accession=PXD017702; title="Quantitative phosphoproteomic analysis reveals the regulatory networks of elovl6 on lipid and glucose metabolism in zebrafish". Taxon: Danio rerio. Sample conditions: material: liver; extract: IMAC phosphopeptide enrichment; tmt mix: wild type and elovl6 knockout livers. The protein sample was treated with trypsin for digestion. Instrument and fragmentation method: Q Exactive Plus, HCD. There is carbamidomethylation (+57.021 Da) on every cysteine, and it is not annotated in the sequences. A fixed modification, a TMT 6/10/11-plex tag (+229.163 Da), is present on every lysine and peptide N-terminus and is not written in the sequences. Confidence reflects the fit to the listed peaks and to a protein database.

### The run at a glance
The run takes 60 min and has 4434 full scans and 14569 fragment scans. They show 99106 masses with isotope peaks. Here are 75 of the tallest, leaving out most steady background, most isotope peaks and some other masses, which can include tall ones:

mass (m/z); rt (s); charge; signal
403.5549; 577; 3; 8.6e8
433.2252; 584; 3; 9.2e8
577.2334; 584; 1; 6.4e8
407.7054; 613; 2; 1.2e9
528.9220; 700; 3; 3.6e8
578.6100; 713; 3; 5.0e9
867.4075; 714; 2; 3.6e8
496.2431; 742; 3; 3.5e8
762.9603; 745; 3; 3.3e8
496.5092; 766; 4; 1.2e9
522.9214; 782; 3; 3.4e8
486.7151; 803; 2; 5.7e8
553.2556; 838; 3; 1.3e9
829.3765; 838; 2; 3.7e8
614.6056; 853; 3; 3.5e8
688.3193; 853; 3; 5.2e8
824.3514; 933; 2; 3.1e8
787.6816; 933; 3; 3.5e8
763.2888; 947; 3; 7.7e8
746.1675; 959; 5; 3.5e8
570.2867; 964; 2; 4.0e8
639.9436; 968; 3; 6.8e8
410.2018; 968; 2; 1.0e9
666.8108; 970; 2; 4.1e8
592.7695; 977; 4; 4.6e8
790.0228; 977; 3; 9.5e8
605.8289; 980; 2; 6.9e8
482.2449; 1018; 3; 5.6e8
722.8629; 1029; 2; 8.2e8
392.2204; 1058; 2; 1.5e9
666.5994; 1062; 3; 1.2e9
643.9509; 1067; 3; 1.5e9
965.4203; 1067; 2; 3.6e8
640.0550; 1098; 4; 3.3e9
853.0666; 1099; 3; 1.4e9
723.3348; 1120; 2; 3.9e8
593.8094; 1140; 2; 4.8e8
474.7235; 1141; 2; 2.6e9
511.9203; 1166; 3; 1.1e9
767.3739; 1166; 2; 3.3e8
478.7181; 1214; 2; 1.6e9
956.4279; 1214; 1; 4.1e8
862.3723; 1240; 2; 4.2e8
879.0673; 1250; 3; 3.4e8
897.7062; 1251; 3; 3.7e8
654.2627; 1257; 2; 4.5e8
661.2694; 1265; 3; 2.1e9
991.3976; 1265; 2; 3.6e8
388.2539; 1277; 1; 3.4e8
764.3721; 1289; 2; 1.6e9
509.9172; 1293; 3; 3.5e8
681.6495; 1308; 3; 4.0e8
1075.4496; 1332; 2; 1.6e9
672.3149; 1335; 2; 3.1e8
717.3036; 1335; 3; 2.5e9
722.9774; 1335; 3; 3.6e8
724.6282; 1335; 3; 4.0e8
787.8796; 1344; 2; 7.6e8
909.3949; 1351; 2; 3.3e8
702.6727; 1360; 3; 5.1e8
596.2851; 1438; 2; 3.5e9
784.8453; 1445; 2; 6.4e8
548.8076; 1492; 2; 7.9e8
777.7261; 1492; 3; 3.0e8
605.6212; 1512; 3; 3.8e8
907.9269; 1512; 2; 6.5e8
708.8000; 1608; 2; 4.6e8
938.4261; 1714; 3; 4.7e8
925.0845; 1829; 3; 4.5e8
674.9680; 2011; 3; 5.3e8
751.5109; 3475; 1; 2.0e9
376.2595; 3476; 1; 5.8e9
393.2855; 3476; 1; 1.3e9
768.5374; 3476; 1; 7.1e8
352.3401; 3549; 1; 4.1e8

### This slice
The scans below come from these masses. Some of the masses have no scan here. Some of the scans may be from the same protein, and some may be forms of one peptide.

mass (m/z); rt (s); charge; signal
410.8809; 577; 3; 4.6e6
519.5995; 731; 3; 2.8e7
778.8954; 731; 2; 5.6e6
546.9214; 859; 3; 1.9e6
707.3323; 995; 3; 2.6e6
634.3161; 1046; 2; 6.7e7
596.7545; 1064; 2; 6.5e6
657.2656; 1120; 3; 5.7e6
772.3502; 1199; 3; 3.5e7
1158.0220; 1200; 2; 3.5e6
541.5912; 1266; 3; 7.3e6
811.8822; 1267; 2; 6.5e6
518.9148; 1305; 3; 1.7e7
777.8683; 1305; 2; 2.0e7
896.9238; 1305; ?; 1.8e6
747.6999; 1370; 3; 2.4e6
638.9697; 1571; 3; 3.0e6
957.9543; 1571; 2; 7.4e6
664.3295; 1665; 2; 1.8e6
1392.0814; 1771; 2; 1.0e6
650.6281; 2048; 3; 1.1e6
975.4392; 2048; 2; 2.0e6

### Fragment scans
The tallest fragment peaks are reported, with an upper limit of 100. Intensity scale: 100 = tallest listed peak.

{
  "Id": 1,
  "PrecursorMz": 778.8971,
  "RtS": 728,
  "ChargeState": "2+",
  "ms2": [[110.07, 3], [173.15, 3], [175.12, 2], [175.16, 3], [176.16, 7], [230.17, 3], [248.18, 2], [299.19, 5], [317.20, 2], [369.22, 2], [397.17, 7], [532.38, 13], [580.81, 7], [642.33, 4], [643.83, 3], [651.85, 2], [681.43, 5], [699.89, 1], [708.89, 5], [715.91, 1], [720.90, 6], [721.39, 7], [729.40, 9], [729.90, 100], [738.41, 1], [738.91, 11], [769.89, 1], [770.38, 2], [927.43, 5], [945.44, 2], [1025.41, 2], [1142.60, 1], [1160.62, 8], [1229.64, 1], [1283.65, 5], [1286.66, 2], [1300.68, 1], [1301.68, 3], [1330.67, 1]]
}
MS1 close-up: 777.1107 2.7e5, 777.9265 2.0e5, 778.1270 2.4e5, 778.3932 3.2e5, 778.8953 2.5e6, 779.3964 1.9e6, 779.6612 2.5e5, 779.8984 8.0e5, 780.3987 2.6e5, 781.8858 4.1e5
Peptide call: S[Phospho]PGGSQSDKR
Chance of being right: 90%
Protein: Band 4.1-like protein 5 isoform X1 (epb41l5, A0AC58GDK0)
Peak assignments: 175.12 -> y(1); 532.38 -> y(2); 1160.62 -> y(9); 580.81 -> y(9) 2+; 397.17 -> b(1); 1025.41 -> b(8); 1142.60 -> y(9)-H2O; 927.43 -> b(8)-H3PO4; 729.90 -> parent-H3PO4 2+; 769.89 -> parent-H2O 2+; 770.38 -> parent-NH3 2+; 230.17 -> tag ion

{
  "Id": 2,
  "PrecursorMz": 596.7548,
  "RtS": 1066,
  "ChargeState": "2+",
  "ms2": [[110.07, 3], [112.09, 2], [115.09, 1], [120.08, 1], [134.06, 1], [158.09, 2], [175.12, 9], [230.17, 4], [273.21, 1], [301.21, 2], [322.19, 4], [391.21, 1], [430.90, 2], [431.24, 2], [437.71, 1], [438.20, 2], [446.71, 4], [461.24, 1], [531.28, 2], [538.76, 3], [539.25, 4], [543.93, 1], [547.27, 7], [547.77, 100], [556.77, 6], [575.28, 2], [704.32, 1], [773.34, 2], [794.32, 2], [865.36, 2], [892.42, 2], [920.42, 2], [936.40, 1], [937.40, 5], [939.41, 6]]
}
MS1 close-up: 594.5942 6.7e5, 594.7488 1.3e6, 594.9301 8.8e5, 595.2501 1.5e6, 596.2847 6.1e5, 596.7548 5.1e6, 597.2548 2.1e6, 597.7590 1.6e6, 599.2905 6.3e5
Peptide call: ACNES[Phospho]FR
Chance of being right: 99%
Protein: Partitioning defective 3 homolog isoform X1 (pard3aa, A0AC58ITA6)
Peak assignments: 175.12 -> y(1); 322.19 -> y(2); 301.21 -> b(1); 461.24 -> b(2); 575.28 -> b(3); 704.32 -> b(4); 158.09 -> y(1)-NH3; 391.21 -> y(3)-H3PO4; 794.32 -> y(6)-H3PO4; 773.34 -> b(5)-H3PO4; 920.42 -> b(6)-H3PO4; 273.21 -> a(1); 547.77 -> parent-H3PO4 2+; 112.09 -> R-NH3 immonium; 120.08 -> F immonium; 230.17 -> tag ion

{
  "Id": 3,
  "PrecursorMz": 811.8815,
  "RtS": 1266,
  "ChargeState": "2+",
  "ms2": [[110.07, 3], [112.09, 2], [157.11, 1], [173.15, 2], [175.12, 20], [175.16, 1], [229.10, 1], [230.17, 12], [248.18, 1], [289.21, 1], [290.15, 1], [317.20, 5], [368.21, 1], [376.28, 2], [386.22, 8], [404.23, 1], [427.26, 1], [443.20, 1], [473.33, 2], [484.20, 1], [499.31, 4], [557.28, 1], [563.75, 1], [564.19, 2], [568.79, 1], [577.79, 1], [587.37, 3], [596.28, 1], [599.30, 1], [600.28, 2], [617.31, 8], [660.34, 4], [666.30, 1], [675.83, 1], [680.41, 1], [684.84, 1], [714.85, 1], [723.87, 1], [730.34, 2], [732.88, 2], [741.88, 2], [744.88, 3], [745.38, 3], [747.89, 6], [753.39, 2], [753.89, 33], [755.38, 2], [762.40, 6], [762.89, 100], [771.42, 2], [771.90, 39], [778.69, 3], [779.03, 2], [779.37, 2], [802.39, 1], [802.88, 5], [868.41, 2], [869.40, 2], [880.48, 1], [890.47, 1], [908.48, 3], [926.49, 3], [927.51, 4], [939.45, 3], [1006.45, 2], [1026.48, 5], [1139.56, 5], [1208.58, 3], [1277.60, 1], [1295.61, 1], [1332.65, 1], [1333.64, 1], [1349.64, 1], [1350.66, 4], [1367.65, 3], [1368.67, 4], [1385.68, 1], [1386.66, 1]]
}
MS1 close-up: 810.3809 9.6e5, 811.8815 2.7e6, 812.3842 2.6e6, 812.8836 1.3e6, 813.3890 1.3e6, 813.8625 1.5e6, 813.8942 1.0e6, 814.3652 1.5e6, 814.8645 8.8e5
Peptide call: SS[Phospho]LSANHPMVDR
Chance of being right: 98%
Protein: Partitioning defective 3 homolog isoform X1 (pard3aa, A0AC58ITA6)
Peak assignments: 175.12 -> y(1); 290.15 -> y(2); 617.31 -> y(5); 868.41 -> y(7); 939.45 -> y(8); 1026.48 -> y(9); 1139.56 -> y(10); 317.20 -> b(1); 484.20 -> b(2); 869.40 -> b(6); 1006.45 -> b(7); 157.11 -> y(1)-H2O; 599.30 -> y(5)-H2O; 600.28 -> y(5)-NH3; 1208.58 -> y(11)-H3PO4; 386.22 -> b(2)-H3PO4; 499.31 -> b(3)-H3PO4; 666.30 -> b(4)-H2O; 771.42 -> b(6)-H3PO4; 908.48 -> b(7)-H3PO4; 568.79 -> b(9)-H3PO4 2+; 1350.66 -> b(11)-H3PO4; 675.83 -> b(11)-H3PO4 2+; 289.21 -> a(1); 762.89 -> parent-H3PO4 2+; 802.88 -> parent-H2O 2+; 229.10 -> internal PM; 443.20 -> internal PMVD; 110.07 -> H immonium; 112.09 -> R-NH3 immonium; 230.17 -> tag ion

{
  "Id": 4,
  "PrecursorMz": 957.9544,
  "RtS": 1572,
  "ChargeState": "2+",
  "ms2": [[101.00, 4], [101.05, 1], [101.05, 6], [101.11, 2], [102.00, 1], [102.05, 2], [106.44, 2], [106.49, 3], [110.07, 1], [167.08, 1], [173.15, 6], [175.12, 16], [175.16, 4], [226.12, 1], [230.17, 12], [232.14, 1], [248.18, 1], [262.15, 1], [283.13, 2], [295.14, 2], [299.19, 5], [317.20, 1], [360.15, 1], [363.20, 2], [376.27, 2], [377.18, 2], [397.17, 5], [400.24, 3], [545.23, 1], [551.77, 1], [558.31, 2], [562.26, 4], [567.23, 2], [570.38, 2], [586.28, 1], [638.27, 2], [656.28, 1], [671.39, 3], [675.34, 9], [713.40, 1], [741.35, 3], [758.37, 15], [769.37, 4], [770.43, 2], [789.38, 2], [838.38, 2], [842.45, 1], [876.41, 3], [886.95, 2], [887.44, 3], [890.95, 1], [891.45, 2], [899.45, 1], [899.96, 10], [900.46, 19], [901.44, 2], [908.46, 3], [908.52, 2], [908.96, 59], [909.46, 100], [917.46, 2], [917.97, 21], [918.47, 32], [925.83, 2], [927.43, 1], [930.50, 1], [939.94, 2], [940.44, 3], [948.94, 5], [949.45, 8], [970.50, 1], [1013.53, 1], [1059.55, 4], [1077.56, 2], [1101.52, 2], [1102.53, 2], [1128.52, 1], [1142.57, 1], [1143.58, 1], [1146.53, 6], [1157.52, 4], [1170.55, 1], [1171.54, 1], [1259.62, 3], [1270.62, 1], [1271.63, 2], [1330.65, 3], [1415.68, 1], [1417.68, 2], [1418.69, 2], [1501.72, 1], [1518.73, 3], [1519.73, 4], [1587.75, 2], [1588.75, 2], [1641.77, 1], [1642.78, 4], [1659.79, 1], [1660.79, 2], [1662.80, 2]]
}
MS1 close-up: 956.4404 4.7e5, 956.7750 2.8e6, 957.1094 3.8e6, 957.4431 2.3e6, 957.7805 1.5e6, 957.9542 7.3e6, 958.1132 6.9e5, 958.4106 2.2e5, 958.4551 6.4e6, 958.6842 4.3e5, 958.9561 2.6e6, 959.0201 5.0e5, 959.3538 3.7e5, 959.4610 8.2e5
Peptide call: S[Phospho]TSALSTAEPVGQSDR
Chance of being right: 98%
Protein: CLIP-associating protein 1a isoform X22 (clasp1a, A0AB32U1F3)
Peak assignments: 175.12 -> y(1); 377.18 -> y(3); 562.26 -> y(5); 758.37 -> y(7); 1146.53 -> y(11); 1259.62 -> y(12); 1330.65 -> y(13); 1417.68 -> y(14); 1518.73 -> y(15); 397.17 -> b(1); 656.28 -> b(4); 769.37 -> b(5); 1157.52 -> b(9); 360.15 -> y(3)-NH3; 545.23 -> y(5)-NH3; 741.35 -> y(7)-NH3; 940.44 -> y(9)-H2O; 1128.52 -> y(11)-H2O; 400.24 -> b(2)-H3PO4; 567.23 -> b(3)-H2O; 558.31 -> b(4)-H3PO4; 638.27 -> b(4)-H2O; 671.39 -> b(5)-H3PO4; 838.38 -> b(6)-H2O; 930.50 -> b(8)-H3PO4; 1059.55 -> b(9)-H3PO4; 908.96 -> parent-H3PO4 2+; 948.94 -> parent-H2O 2+; 230.17 -> tag ion; 909.46 -> parent-H3PO4 2+ iso1; 949.45 -> parent-H2O 2+ iso1; 1418.69 -> y(14) iso1; 1519.73 -> y(15) iso1

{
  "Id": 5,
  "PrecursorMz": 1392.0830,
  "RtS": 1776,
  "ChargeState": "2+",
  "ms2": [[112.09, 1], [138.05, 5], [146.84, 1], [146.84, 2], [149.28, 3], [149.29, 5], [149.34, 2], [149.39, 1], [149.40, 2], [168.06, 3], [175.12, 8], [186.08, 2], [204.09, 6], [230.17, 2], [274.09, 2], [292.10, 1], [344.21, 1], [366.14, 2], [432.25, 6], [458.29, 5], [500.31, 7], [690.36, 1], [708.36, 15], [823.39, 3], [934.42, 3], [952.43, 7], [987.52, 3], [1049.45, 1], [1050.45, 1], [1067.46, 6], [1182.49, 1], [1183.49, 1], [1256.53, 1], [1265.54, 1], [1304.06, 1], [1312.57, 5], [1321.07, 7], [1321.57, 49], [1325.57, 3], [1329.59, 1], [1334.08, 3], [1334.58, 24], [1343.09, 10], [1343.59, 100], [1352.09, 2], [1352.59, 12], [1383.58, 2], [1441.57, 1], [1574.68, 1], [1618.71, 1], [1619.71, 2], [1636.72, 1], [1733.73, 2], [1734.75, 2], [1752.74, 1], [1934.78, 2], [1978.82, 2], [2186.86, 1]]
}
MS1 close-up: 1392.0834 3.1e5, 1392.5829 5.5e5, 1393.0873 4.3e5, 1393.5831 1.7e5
Peptide call: NRPGYTS[Phospho]EEEEDDEDFESAVR
Chance of being right: 75%
Competing matches: NRPGYT[Phospho]SEEEEDDEDFESAVR (25%)
The doubt is over which residue is modified.
Protein: E3 SUMO-protein ligase RanBP2 isoform X1 (ranbp2, A0AC58GFB4)
Peak assignments (best match): 175.12 -> y(1); 432.25 -> y(4); 708.36 -> y(6); 823.39 -> y(7); 952.43 -> y(8); 1067.46 -> y(9); 1182.49 -> y(10); 344.21 -> b(1); 500.31 -> b(2); 1343.59 -> b(9); 690.36 -> y(6)-H2O; 934.42 -> y(8)-H2O; 1049.45 -> y(9)-H2O; 987.52 -> b(7)-H3PO4; 1325.57 -> b(9)-H2O; 1618.71 -> b(12)-H3PO4; 1733.73 -> b(13)-H3PO4; 1343.09 -> parent-H3PO4 2+; 112.09 -> R-NH3 immonium; 230.17 -> tag ion; 1050.45 -> y(9)-H2O iso1; 1183.49 -> y(10) iso1; 1619.71 -> b(12)-H3PO4 iso1; 1734.75 -> b(13)-H3PO4 iso1

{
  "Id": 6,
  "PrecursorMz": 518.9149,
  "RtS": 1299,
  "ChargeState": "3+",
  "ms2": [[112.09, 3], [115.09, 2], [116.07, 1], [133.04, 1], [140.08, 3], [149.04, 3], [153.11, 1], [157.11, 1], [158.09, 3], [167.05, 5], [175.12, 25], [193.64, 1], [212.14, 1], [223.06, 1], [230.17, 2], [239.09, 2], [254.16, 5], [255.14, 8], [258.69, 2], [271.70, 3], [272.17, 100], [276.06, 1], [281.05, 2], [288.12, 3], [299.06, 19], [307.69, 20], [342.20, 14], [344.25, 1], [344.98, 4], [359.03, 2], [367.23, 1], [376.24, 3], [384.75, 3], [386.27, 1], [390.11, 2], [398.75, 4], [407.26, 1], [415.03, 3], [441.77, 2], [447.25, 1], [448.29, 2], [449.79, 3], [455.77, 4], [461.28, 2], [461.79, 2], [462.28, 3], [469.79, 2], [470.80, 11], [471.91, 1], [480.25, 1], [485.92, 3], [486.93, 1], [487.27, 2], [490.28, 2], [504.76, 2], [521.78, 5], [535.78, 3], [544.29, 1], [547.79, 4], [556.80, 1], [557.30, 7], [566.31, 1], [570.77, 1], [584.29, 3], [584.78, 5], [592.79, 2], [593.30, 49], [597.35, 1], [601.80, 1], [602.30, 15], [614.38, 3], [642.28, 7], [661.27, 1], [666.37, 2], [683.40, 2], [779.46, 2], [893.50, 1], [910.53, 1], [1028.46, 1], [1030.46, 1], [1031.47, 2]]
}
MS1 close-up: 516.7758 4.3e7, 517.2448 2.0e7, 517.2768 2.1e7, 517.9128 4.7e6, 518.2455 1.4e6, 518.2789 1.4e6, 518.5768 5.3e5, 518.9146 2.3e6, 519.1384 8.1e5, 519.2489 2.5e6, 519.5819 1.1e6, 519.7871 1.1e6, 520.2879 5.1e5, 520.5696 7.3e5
Peptide call: RLDS[Phospho]INCDPR
Chance of being right: 99%
Protein: Nectin cell adhesion molecule 4b (nectin4b, A0A0R4ICR1)
Peak assignments: 175.12 -> y(1); 272.17 -> y(2); 661.27 -> y(5); 386.27 -> b(1); 193.64 -> b(1) 2+; 614.38 -> b(3); 307.69 -> b(3) 2+; 504.76 -> b(6) 2+; 642.28 -> b(8) 2+; 157.11 -> y(1)-H2O; 158.09 -> y(1)-NH3; 254.16 -> y(2)-H2O; 255.14 -> y(2)-NH3; 597.35 -> b(3)-NH3; 683.40 -> b(4)-H3PO4; 342.20 -> b(4)-H3PO4 2+; 398.75 -> b(5)-H3PO4 2+; 910.53 -> b(6)-H3PO4; 455.77 -> b(6)-H3PO4 2+; 535.78 -> b(7)-H3PO4 2+; 593.30 -> b(8)-H3PO4 2+; 276.06 -> internal CD; 390.11 -> internal NCD; 112.09 -> R-NH3 immonium; 133.04 -> C(cam) immonium; 230.17 -> tag ion

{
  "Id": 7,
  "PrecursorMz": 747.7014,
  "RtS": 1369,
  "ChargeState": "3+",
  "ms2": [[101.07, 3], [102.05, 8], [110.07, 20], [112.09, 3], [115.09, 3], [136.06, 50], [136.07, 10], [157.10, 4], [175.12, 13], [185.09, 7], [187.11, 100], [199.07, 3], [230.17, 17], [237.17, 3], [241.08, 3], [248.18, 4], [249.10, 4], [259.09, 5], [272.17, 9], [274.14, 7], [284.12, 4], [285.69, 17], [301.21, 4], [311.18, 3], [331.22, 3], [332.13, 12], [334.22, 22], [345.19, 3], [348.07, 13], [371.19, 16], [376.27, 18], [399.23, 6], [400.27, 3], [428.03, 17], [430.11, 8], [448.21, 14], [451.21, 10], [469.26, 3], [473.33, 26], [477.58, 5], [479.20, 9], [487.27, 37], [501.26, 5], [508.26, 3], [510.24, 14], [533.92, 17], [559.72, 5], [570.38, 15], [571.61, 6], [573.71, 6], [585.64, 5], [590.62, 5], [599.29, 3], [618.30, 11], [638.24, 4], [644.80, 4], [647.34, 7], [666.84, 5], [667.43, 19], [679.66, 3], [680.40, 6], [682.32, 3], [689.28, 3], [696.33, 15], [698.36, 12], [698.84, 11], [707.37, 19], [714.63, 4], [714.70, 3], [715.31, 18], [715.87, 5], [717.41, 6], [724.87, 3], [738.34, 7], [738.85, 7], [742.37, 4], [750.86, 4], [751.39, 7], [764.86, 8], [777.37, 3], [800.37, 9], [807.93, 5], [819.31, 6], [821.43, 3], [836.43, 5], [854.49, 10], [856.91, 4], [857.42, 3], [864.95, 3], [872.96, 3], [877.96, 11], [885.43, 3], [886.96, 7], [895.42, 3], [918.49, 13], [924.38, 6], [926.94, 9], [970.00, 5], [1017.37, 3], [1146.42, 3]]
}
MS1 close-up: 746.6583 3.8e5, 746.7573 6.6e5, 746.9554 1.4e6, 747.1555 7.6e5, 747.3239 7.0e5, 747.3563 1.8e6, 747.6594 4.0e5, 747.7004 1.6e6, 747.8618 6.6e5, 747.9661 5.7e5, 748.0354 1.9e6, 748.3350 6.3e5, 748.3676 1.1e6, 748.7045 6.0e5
Peptide call: TSS[Phospho]PGRPAEAQHALGTPSPA
Chance of being right: 75%
Competing matches: TS[Phospho]SPGRPAEAQHALGTPSPA (25%)
The doubt is over which residue is modified.
Protein: E3 SUMO-protein ligase RanBP2 isoform X1 (ranbp2, A0AC58GFB4)
Peak assignments (best match): 187.11 -> y(2); 274.14 -> y(3); 371.19 -> y(4); 331.22 -> b(1); 895.42 -> b(6); 448.21 -> b(6) 2+; 696.33 -> b(11) 2+; 764.86 -> b(12) 2+; 800.37 -> b(13) 2+; 856.91 -> b(14) 2+; 885.43 -> b(15) 2+; 487.27 -> b(3)-H3PO4; 399.23 -> b(6)-H3PO4 2+; 647.34 -> b(11)-H3PO4 2+; 715.87 -> b(12)-H3PO4 2+; 751.39 -> b(13)-H3PO4 2+; 807.93 -> b(14)-H3PO4 2+; 836.43 -> b(15)-H3PO4 2+; 886.96 -> b(16)-H3PO4 2+; 926.94 -> b(16)-H2O 2+; 311.18 -> internal PGR; 101.07 -> Q immonium; 102.05 -> E immonium; 110.07 -> H immonium; 112.09 -> R-NH3 immonium; 230.17 -> tag ion

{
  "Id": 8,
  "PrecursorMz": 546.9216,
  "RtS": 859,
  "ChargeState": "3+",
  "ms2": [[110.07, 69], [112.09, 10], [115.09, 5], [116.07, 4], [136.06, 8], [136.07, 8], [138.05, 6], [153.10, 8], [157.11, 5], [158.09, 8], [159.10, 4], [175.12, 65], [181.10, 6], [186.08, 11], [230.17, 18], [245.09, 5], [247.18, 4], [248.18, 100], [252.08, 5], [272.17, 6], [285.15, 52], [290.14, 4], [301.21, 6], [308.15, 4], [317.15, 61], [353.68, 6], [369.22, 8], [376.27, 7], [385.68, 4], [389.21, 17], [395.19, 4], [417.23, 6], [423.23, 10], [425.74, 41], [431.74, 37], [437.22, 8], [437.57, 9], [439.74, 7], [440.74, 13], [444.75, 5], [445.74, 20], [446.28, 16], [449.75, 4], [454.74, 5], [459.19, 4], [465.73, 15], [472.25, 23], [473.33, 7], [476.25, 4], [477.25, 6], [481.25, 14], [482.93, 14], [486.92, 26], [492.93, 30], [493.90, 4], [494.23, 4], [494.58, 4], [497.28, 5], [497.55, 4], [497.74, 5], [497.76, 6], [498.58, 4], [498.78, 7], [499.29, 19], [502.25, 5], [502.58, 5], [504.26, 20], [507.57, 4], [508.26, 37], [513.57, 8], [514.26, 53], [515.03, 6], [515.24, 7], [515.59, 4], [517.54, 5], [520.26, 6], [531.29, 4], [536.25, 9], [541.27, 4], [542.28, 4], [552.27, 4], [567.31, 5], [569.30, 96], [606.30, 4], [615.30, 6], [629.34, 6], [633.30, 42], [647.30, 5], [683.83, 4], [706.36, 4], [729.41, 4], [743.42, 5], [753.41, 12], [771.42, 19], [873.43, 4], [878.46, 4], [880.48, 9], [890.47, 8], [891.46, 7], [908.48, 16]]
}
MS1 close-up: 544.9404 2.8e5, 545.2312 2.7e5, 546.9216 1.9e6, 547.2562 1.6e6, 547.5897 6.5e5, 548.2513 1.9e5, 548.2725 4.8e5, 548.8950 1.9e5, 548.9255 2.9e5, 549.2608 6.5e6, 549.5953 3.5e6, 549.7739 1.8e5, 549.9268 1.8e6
Relative to scan 3, the neutral mass is about 15.99 Da heavier. Recurring here: that scan's y(1) and y(2). Shifted by that mass: that scan's y(5) to 633.30.
Peptide call: SSLS[Phospho]ANHPM[Oxidation]VDR
Chance of being right: 60%
Competing matches: SS[Phospho]LSANHPM[Oxidation]VDR (25%); S[Phospho]SLSANHPM[Oxidation]VDR (15%)
The doubt is over which residue is modified.
Protein: Partitioning defective 3 homolog isoform X1 (pard3aa, A0AC58ITA6)
Peak assignments (best match): 175.12 -> y(1); 290.14 -> y(2); 389.21 -> y(3); 536.25 -> y(4); 633.30 -> y(5); 317.15 -> y(5) 2+; 385.68 -> y(6) 2+; 157.11 -> y(1)-H2O; 158.09 -> y(1)-NH3; 472.25 -> y(4)-CH4SO; 569.30 -> y(5)-CH4SO; 285.15 -> y(5)-CH4SO 2+; 308.15 -> y(5)-H2O 2+; 706.36 -> y(6)-CH4SO; 353.68 -> y(6)-CH4SO 2+; 771.42 -> b(6)-H3PO4; 908.48 -> b(7)-H3PO4; 454.74 -> b(7)-H3PO4 2+; 683.83 -> b(11)-H3PO4 2+; 514.26 -> parent-H3PO4 3+; 459.19 -> internal PM[Oxidation]VD; 110.07 -> H immonium; 112.09 -> R-NH3 immonium; 230.17 -> tag ion

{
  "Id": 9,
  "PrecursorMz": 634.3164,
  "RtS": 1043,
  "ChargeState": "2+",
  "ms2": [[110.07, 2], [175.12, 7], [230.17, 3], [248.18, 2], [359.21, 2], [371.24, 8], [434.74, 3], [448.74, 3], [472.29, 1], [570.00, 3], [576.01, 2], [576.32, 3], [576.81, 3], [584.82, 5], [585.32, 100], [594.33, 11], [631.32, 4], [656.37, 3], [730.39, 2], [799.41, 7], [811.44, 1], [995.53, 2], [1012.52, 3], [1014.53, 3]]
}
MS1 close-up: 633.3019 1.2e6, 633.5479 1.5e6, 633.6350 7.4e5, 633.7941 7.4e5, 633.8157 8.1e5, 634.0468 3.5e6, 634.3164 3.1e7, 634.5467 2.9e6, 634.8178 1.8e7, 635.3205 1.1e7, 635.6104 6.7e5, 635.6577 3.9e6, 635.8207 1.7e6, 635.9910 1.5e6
Peptide call: ENSAVS[Phospho]PVR
Chance of being right: 99%
Protein: E3 SUMO-protein ligase RanBP2 isoform X1 (ranbp2, A0AC58GFB4)
Peak assignments: 175.12 -> y(1); 371.24 -> y(3); 359.21 -> b(1); 631.32 -> b(4); 730.39 -> b(5); 811.44 -> y(8)-H3PO4; 799.41 -> b(6)-H3PO4; 995.53 -> b(8)-H3PO4; 585.32 -> parent-H3PO4 2+; 230.17 -> tag ion

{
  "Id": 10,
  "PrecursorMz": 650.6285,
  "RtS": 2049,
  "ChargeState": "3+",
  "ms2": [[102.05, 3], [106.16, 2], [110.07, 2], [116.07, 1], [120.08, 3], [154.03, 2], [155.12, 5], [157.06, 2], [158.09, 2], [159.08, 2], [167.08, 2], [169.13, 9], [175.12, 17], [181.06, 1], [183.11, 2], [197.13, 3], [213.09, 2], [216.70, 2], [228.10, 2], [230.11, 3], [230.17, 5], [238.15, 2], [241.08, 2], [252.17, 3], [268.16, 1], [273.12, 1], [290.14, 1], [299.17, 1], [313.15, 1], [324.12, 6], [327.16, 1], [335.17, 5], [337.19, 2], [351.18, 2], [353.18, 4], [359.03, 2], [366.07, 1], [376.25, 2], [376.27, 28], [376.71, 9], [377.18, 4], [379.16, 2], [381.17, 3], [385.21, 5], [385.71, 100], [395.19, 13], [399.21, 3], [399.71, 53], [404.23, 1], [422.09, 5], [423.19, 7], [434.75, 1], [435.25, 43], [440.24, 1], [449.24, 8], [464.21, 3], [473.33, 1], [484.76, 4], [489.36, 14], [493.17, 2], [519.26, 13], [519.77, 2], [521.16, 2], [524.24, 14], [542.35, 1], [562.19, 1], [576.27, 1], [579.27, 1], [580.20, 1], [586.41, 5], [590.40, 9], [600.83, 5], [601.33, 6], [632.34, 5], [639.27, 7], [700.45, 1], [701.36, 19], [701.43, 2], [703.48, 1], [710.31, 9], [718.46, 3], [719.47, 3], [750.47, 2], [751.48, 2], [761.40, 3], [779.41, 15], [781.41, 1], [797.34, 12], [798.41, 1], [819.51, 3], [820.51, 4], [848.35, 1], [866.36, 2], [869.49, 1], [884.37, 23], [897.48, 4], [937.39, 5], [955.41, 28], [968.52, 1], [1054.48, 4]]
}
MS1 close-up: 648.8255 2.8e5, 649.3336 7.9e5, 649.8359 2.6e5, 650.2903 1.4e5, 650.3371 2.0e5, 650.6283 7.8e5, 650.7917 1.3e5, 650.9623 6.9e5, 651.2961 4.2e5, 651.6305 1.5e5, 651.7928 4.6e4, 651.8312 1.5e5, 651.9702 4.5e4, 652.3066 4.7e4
Peptide call: SSDLS[Phospho]PVASSADFSDR
Chance of being right: 99%
Protein: WD repeat and coiled-coil-containing protein (wdcp, Q5RFV8)
Peak assignments: 175.12 -> y(1); 290.14 -> y(2); 377.18 -> y(3); 524.24 -> y(4); 639.27 -> y(5); 710.31 -> y(6); 797.34 -> y(7); 884.37 -> y(8); 955.41 -> y(9); 1054.48 -> y(10); 576.27 -> y(11) 2+; 404.23 -> b(2); 519.26 -> b(3); 632.34 -> b(4); 158.09 -> y(1)-NH3; 273.12 -> y(2)-NH3; 866.36 -> y(8)-H2O; 937.39 -> y(9)-H2O; 701.36 -> b(5)-H3PO4; 897.48 -> b(7)-H3PO4; 968.52 -> b(8)-H3PO4; 268.16 -> internal PVA; 493.17 -> internal DLS[Phospho]P; 120.08 -> F immonium; 230.17 -> tag ion

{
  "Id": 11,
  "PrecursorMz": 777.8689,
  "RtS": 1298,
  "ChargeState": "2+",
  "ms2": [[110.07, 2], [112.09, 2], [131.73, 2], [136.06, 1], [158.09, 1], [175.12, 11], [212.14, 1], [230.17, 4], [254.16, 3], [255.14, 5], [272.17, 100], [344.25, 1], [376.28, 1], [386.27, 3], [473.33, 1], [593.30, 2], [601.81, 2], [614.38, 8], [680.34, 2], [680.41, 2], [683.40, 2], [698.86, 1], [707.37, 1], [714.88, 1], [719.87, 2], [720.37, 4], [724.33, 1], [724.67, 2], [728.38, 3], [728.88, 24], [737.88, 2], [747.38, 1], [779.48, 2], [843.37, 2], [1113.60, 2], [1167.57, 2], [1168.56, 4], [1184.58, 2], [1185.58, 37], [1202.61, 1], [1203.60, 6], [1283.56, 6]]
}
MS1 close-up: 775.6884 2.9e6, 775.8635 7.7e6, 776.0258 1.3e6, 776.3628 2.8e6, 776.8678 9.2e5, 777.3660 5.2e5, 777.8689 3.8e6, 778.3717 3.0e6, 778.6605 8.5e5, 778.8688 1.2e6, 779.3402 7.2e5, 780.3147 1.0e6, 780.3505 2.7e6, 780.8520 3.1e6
Same neutral mass as scan 6, at another charge and at about the same time. The peaks in common include scan 6's b(1), b(3), y(1) and y(2).
Peptide call: RLDS[Phospho]INCDPR
Chance of being right: 99%
Protein: Nectin cell adhesion molecule 4b (nectin4b, A0A0R4ICR1)
Peak assignments: 175.12 -> y(1); 272.17 -> y(2); 386.27 -> b(1); 614.38 -> b(3); 1283.56 -> b(8); 158.09 -> y(1)-NH3; 254.16 -> y(2)-H2O; 255.14 -> y(2)-NH3; 843.37 -> y(7)-H3PO4; 683.40 -> b(4)-H3PO4; 1185.58 -> b(8)-H3PO4; 593.30 -> b(8)-H3PO4 2+; 728.88 -> parent-H3PO4 2+; 112.09 -> R-NH3 immonium; 230.17 -> tag ion

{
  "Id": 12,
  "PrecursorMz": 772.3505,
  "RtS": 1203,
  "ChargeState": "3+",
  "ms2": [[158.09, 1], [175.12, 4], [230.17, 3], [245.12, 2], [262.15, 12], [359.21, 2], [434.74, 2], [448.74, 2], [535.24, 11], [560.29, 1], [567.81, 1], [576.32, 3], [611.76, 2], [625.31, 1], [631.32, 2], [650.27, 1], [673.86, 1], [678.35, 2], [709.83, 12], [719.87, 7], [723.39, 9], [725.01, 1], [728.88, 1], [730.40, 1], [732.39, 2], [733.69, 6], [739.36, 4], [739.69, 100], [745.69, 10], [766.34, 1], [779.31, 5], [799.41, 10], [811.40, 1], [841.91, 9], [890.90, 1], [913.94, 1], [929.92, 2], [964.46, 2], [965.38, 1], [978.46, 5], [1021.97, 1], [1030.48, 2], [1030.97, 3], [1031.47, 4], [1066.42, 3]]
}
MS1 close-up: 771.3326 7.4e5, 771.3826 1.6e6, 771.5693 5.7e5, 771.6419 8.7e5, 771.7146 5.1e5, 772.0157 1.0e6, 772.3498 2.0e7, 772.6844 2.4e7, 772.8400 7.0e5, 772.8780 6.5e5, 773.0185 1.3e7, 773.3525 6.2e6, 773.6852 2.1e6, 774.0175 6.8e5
Relative to scan 9, the neutral mass is about 1047.41 Da heavier. Recurring here: that scan's b(1), b(4), b(5) and y(1).
Peptide call: ENSAVS[Phospho]PVRTADEDSGESR
Chance of being right: 99%
Protein: E3 SUMO-protein ligase RanBP2 isoform X1 (ranbp2, A0AC58GFB4)
Peak assignments: 175.12 -> y(1); 262.15 -> y(2); 535.24 -> y(5); 650.27 -> y(6); 779.31 -> y(7); 965.38 -> y(9); 1066.42 -> y(10); 611.76 -> y(11) 2+; 709.83 -> y(13) 2+; 359.21 -> b(1); 560.29 -> b(3); 631.32 -> b(4); 730.40 -> b(5); 625.31 -> b(9) 2+; 890.90 -> b(14) 2+; 158.09 -> y(1)-NH3; 245.12 -> y(2)-NH3; 929.92 -> y(18)-H3PO4 2+; 799.41 -> b(6)-H3PO4; 576.32 -> b(9)-H3PO4 2+; 719.87 -> b(12)-H3PO4 2+; 841.91 -> b(14)-H3PO4 2+; 913.94 -> b(16)-H3PO4 2+; 978.46 -> b(17)-H3PO4 2+; 1021.97 -> b(18)-H3PO4 2+; 739.69 -> parent-H3PO4 3+; 766.34 -> parent-H2O 3+; 230.17 -> tag ion

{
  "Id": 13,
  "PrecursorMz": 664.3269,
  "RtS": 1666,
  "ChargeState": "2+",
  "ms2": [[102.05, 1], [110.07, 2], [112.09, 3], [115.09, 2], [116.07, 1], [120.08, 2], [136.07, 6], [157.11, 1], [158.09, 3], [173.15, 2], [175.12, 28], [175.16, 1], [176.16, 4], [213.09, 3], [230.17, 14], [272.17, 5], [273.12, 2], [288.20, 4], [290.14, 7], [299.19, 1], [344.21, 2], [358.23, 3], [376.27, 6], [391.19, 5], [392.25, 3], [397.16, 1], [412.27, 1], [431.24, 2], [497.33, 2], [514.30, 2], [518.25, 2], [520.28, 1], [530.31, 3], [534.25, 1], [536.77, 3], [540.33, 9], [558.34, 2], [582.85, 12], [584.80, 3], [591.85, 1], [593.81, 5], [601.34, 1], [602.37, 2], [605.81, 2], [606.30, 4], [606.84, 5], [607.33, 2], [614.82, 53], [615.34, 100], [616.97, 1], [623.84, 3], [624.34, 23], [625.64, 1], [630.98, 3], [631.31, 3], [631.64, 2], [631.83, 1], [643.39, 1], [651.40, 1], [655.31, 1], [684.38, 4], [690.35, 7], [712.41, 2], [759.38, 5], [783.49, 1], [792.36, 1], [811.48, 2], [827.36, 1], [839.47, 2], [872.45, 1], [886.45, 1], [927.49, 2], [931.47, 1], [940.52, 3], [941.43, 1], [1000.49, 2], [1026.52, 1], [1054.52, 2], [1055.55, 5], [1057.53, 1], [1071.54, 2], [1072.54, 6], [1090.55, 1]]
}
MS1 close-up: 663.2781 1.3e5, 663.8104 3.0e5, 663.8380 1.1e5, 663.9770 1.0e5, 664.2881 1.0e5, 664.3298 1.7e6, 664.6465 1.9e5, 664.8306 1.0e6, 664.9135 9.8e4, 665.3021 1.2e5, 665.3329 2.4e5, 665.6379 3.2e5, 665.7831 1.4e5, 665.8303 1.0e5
Peptide call: NSVLS[Phospho]VEDR
Chance of being right: 98%
Protein: Nectin cell adhesion molecule 4b (nectin4b, A0A0R4ICR1)
Peak assignments: 175.12 -> y(1); 290.14 -> y(2); 518.25 -> y(4); 344.21 -> b(1); 431.24 -> b(2); 530.31 -> b(3); 643.39 -> b(4); 157.11 -> y(1)-H2O; 158.09 -> y(1)-NH3; 273.12 -> y(2)-NH3; 886.45 -> y(8)-H3PO4; 712.41 -> b(5)-H3PO4; 811.48 -> b(6)-H3PO4; 940.52 -> b(7)-H3PO4; 1055.55 -> b(8)-H3PO4; 615.34 -> parent-H3PO4 2+; 655.31 -> parent-H2O 2+; 102.05 -> E immonium; 112.09 -> R-NH3 immonium; 230.17 -> tag ion

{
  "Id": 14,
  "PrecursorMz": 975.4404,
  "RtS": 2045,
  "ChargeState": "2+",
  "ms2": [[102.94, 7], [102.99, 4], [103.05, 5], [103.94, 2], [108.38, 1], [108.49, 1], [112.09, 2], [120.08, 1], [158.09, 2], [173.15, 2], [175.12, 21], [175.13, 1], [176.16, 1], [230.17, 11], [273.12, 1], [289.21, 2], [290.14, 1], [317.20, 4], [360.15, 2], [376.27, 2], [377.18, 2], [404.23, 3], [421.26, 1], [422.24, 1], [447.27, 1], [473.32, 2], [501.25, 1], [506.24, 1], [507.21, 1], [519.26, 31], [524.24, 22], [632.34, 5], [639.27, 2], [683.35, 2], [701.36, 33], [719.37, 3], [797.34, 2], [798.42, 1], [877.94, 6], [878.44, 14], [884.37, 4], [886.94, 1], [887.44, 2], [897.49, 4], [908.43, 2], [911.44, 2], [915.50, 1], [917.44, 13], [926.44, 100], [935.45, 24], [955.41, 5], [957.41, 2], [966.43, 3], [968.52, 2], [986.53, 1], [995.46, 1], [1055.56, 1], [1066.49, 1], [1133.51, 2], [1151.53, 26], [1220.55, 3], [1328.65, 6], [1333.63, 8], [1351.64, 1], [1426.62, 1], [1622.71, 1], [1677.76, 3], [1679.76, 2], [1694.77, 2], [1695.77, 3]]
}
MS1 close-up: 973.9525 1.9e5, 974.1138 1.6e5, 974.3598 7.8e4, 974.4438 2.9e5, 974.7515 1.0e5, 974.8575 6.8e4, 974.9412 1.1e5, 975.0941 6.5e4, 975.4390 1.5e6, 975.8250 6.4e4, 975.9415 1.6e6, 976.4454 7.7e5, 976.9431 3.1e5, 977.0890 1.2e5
Same neutral mass as scan 10, in a different charge state and at about the same time. The peaks in common include that scan's y(1), y(2), y(3), y(4), y(5), y(7), y(8) and y(9).
Peptide call: SSDLS[Phospho]PVASSADFSDR
Chance of being right: 99%
Protein: WD repeat and coiled-coil-containing protein (wdcp, Q5RFV8)
Peak assignments: 175.12 -> y(1); 290.14 -> y(2); 377.18 -> y(3); 524.24 -> y(4); 639.27 -> y(5); 797.34 -> y(7); 884.37 -> y(8); 955.41 -> y(9); 1151.53 -> y(11); 317.20 -> b(1); 404.23 -> b(2); 519.26 -> b(3); 632.34 -> b(4); 995.46 -> b(7); 1066.49 -> b(8); 1426.62 -> b(12); 158.09 -> y(1)-NH3; 273.12 -> y(2)-NH3; 360.15 -> y(3)-NH3; 506.24 -> y(4)-H2O; 507.21 -> y(4)-NH3; 1133.51 -> y(11)-H2O; 1220.55 -> y(12)-H3PO4; 1333.63 -> y(13)-H3PO4; 501.25 -> b(3)-H2O; 701.36 -> b(5)-H3PO4; 798.42 -> b(6)-H3PO4; 897.49 -> b(7)-H3PO4; 968.52 -> b(8)-H3PO4; 1055.56 -> b(9)-H3PO4; 1328.65 -> b(12)-H3PO4; 1677.76 -> b(15)-H3PO4; 289.21 -> a(1); 926.44 -> parent-H3PO4 2+; 966.43 -> parent-H2O 2+; 112.09 -> R-NH3 immonium; 120.08 -> F immonium; 230.17 -> tag ion

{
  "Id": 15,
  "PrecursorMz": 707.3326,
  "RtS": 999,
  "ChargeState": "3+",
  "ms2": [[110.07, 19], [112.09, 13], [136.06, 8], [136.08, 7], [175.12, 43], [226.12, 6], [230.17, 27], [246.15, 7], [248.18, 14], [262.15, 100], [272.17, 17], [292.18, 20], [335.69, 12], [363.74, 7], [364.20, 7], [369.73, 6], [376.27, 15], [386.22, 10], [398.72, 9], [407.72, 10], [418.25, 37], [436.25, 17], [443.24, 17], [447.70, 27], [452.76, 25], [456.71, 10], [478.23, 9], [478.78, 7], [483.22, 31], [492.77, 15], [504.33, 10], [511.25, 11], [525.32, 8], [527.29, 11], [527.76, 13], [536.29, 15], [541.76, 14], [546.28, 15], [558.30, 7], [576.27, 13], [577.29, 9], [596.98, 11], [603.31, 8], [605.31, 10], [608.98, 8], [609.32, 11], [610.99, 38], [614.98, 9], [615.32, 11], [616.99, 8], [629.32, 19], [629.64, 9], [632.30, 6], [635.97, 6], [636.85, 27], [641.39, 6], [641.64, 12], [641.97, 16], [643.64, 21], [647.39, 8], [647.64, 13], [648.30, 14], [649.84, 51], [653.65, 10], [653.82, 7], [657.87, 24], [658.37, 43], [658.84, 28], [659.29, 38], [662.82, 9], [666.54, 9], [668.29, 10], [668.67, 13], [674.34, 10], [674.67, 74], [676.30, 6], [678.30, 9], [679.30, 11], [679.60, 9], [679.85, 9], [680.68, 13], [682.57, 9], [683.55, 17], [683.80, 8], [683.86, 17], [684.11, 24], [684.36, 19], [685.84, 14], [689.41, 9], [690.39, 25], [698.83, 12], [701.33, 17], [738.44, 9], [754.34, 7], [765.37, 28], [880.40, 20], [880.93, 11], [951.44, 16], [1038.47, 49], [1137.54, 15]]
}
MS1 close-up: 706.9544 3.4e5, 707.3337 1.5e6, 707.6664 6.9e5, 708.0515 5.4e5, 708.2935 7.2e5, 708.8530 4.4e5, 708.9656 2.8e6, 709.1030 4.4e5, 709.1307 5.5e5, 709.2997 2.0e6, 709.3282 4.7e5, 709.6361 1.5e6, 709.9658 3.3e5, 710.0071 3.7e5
Peptide call: RQS[Phospho]SGSAVSAN[Deamidated]STVTDSR
Chance of being right: 90%
Protein: CLIP-associating protein 1a isoform X22 (clasp1a, A0AB32U1F3)
Peak assignments: 175.12 -> y(1); 262.15 -> y(2); 478.23 -> y(4); 577.29 -> y(5); 765.37 -> y(7); 880.40 -> y(8); 951.44 -> y(9); 1038.47 -> y(10); 1137.54 -> y(11); 648.30 -> y(13) 2+; 456.71 -> b(6) 2+; 541.76 -> b(8) 2+; 292.18 -> b(3)-H3PO4 2+; 335.69 -> b(4)-H3PO4 2+; 364.20 -> b(5)-H3PO4 2+; 407.72 -> b(6)-H3PO4 2+; 447.70 -> b(6)-H2O 2+; 443.24 -> b(7)-H3PO4 2+; 483.22 -> b(7)-H2O 2+; 492.77 -> b(8)-H3PO4 2+; 536.29 -> b(9)-H3PO4 2+; 576.27 -> b(9)-H2O 2+; 629.32 -> b(11)-H3PO4 2+; 880.93 -> b(16)-H3PO4 2+; 674.67 -> parent-H3PO4 3+; 701.33 -> parent-H2O 3+; 112.09 -> R-NH3 immonium; 230.17 -> tag ion

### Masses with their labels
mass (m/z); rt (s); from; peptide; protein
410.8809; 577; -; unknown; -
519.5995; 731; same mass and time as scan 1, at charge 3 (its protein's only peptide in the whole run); S[Phospho]PGGSQSDKR; epb41l5 (rests on one peptide)
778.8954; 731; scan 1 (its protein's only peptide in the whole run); S[Phospho]PGGSQSDKR; epb41l5 (rests on one peptide)
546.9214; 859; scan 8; SSLS[Phospho]ANHPM[Oxidation]VDR (site uncertain); pard3aa
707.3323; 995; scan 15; RQS[Phospho]SGSAVSAN[Deamidated]STVTDSR; clasp1a
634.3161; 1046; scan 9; ENSAVS[Phospho]PVR; ranbp2
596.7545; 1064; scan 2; ACNES[Phospho]FR; pard3aa
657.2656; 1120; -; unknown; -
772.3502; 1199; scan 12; ENSAVS[Phospho]PVRTADEDSGESR; ranbp2
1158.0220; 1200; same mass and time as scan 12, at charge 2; ENSAVS[Phospho]PVRTADEDSGESR; ranbp2
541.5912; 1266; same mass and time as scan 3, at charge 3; SS[Phospho]LSANHPMVDR; pard3aa
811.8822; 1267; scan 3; SS[Phospho]LSANHPMVDR; pard3aa
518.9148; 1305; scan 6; RLDS[Phospho]INCDPR; nectin4b
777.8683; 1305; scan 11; RLDS[Phospho]INCDPR; nectin4b
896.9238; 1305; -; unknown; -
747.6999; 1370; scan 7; TSS[Phospho]PGRPAEAQHALGTPSPA (site uncertain); ranbp2
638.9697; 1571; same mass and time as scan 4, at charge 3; S[Phospho]TSALSTAEPVGQSDR; clasp1a
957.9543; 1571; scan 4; S[Phospho]TSALSTAEPVGQSDR; clasp1a
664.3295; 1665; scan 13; NSVLS[Phospho]VEDR; nectin4b
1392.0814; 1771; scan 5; NRPGYTS[Phospho]EEEEDDEDFESAVR (site uncertain); ranbp2
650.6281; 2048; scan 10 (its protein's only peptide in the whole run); SSDLS[Phospho]PVASSADFSDR; wdcp (rests on one peptide)
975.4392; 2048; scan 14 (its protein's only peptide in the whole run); SSDLS[Phospho]PVASSADFSDR; wdcp (rests on one peptide)

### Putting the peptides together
- Scans 2, 3 and 8: 2 peptides of Partitioning defective 3 homolog isoform X1 (pard3aa, A0AC58ITA6). These scans cover residues 219-230 and 889-895 of its 1337 residues.
- Scans 4 and 15: 2 peptides of CLIP-associating protein 1a isoform X22 (clasp1a, A0AB32U1F3). These scans cover residues 650-667 and 775-790 of its 1525 residues.
- Scans 5, 7, 9 and 12: 4 peptides of E3 SUMO-protein ligase RanBP2 isoform X1 (ranbp2, A0AC58GFB4). These scans cover residues 517-536, 2055-2073 and 2172-2192 of its 2746 residues.
- Scans 6, 11 and 13: 2 peptides of Nectin cell adhesion molecule 4b (nectin4b, A0A0R4ICR1). These scans cover residues 386-395 and 412-420 of its 570 residues.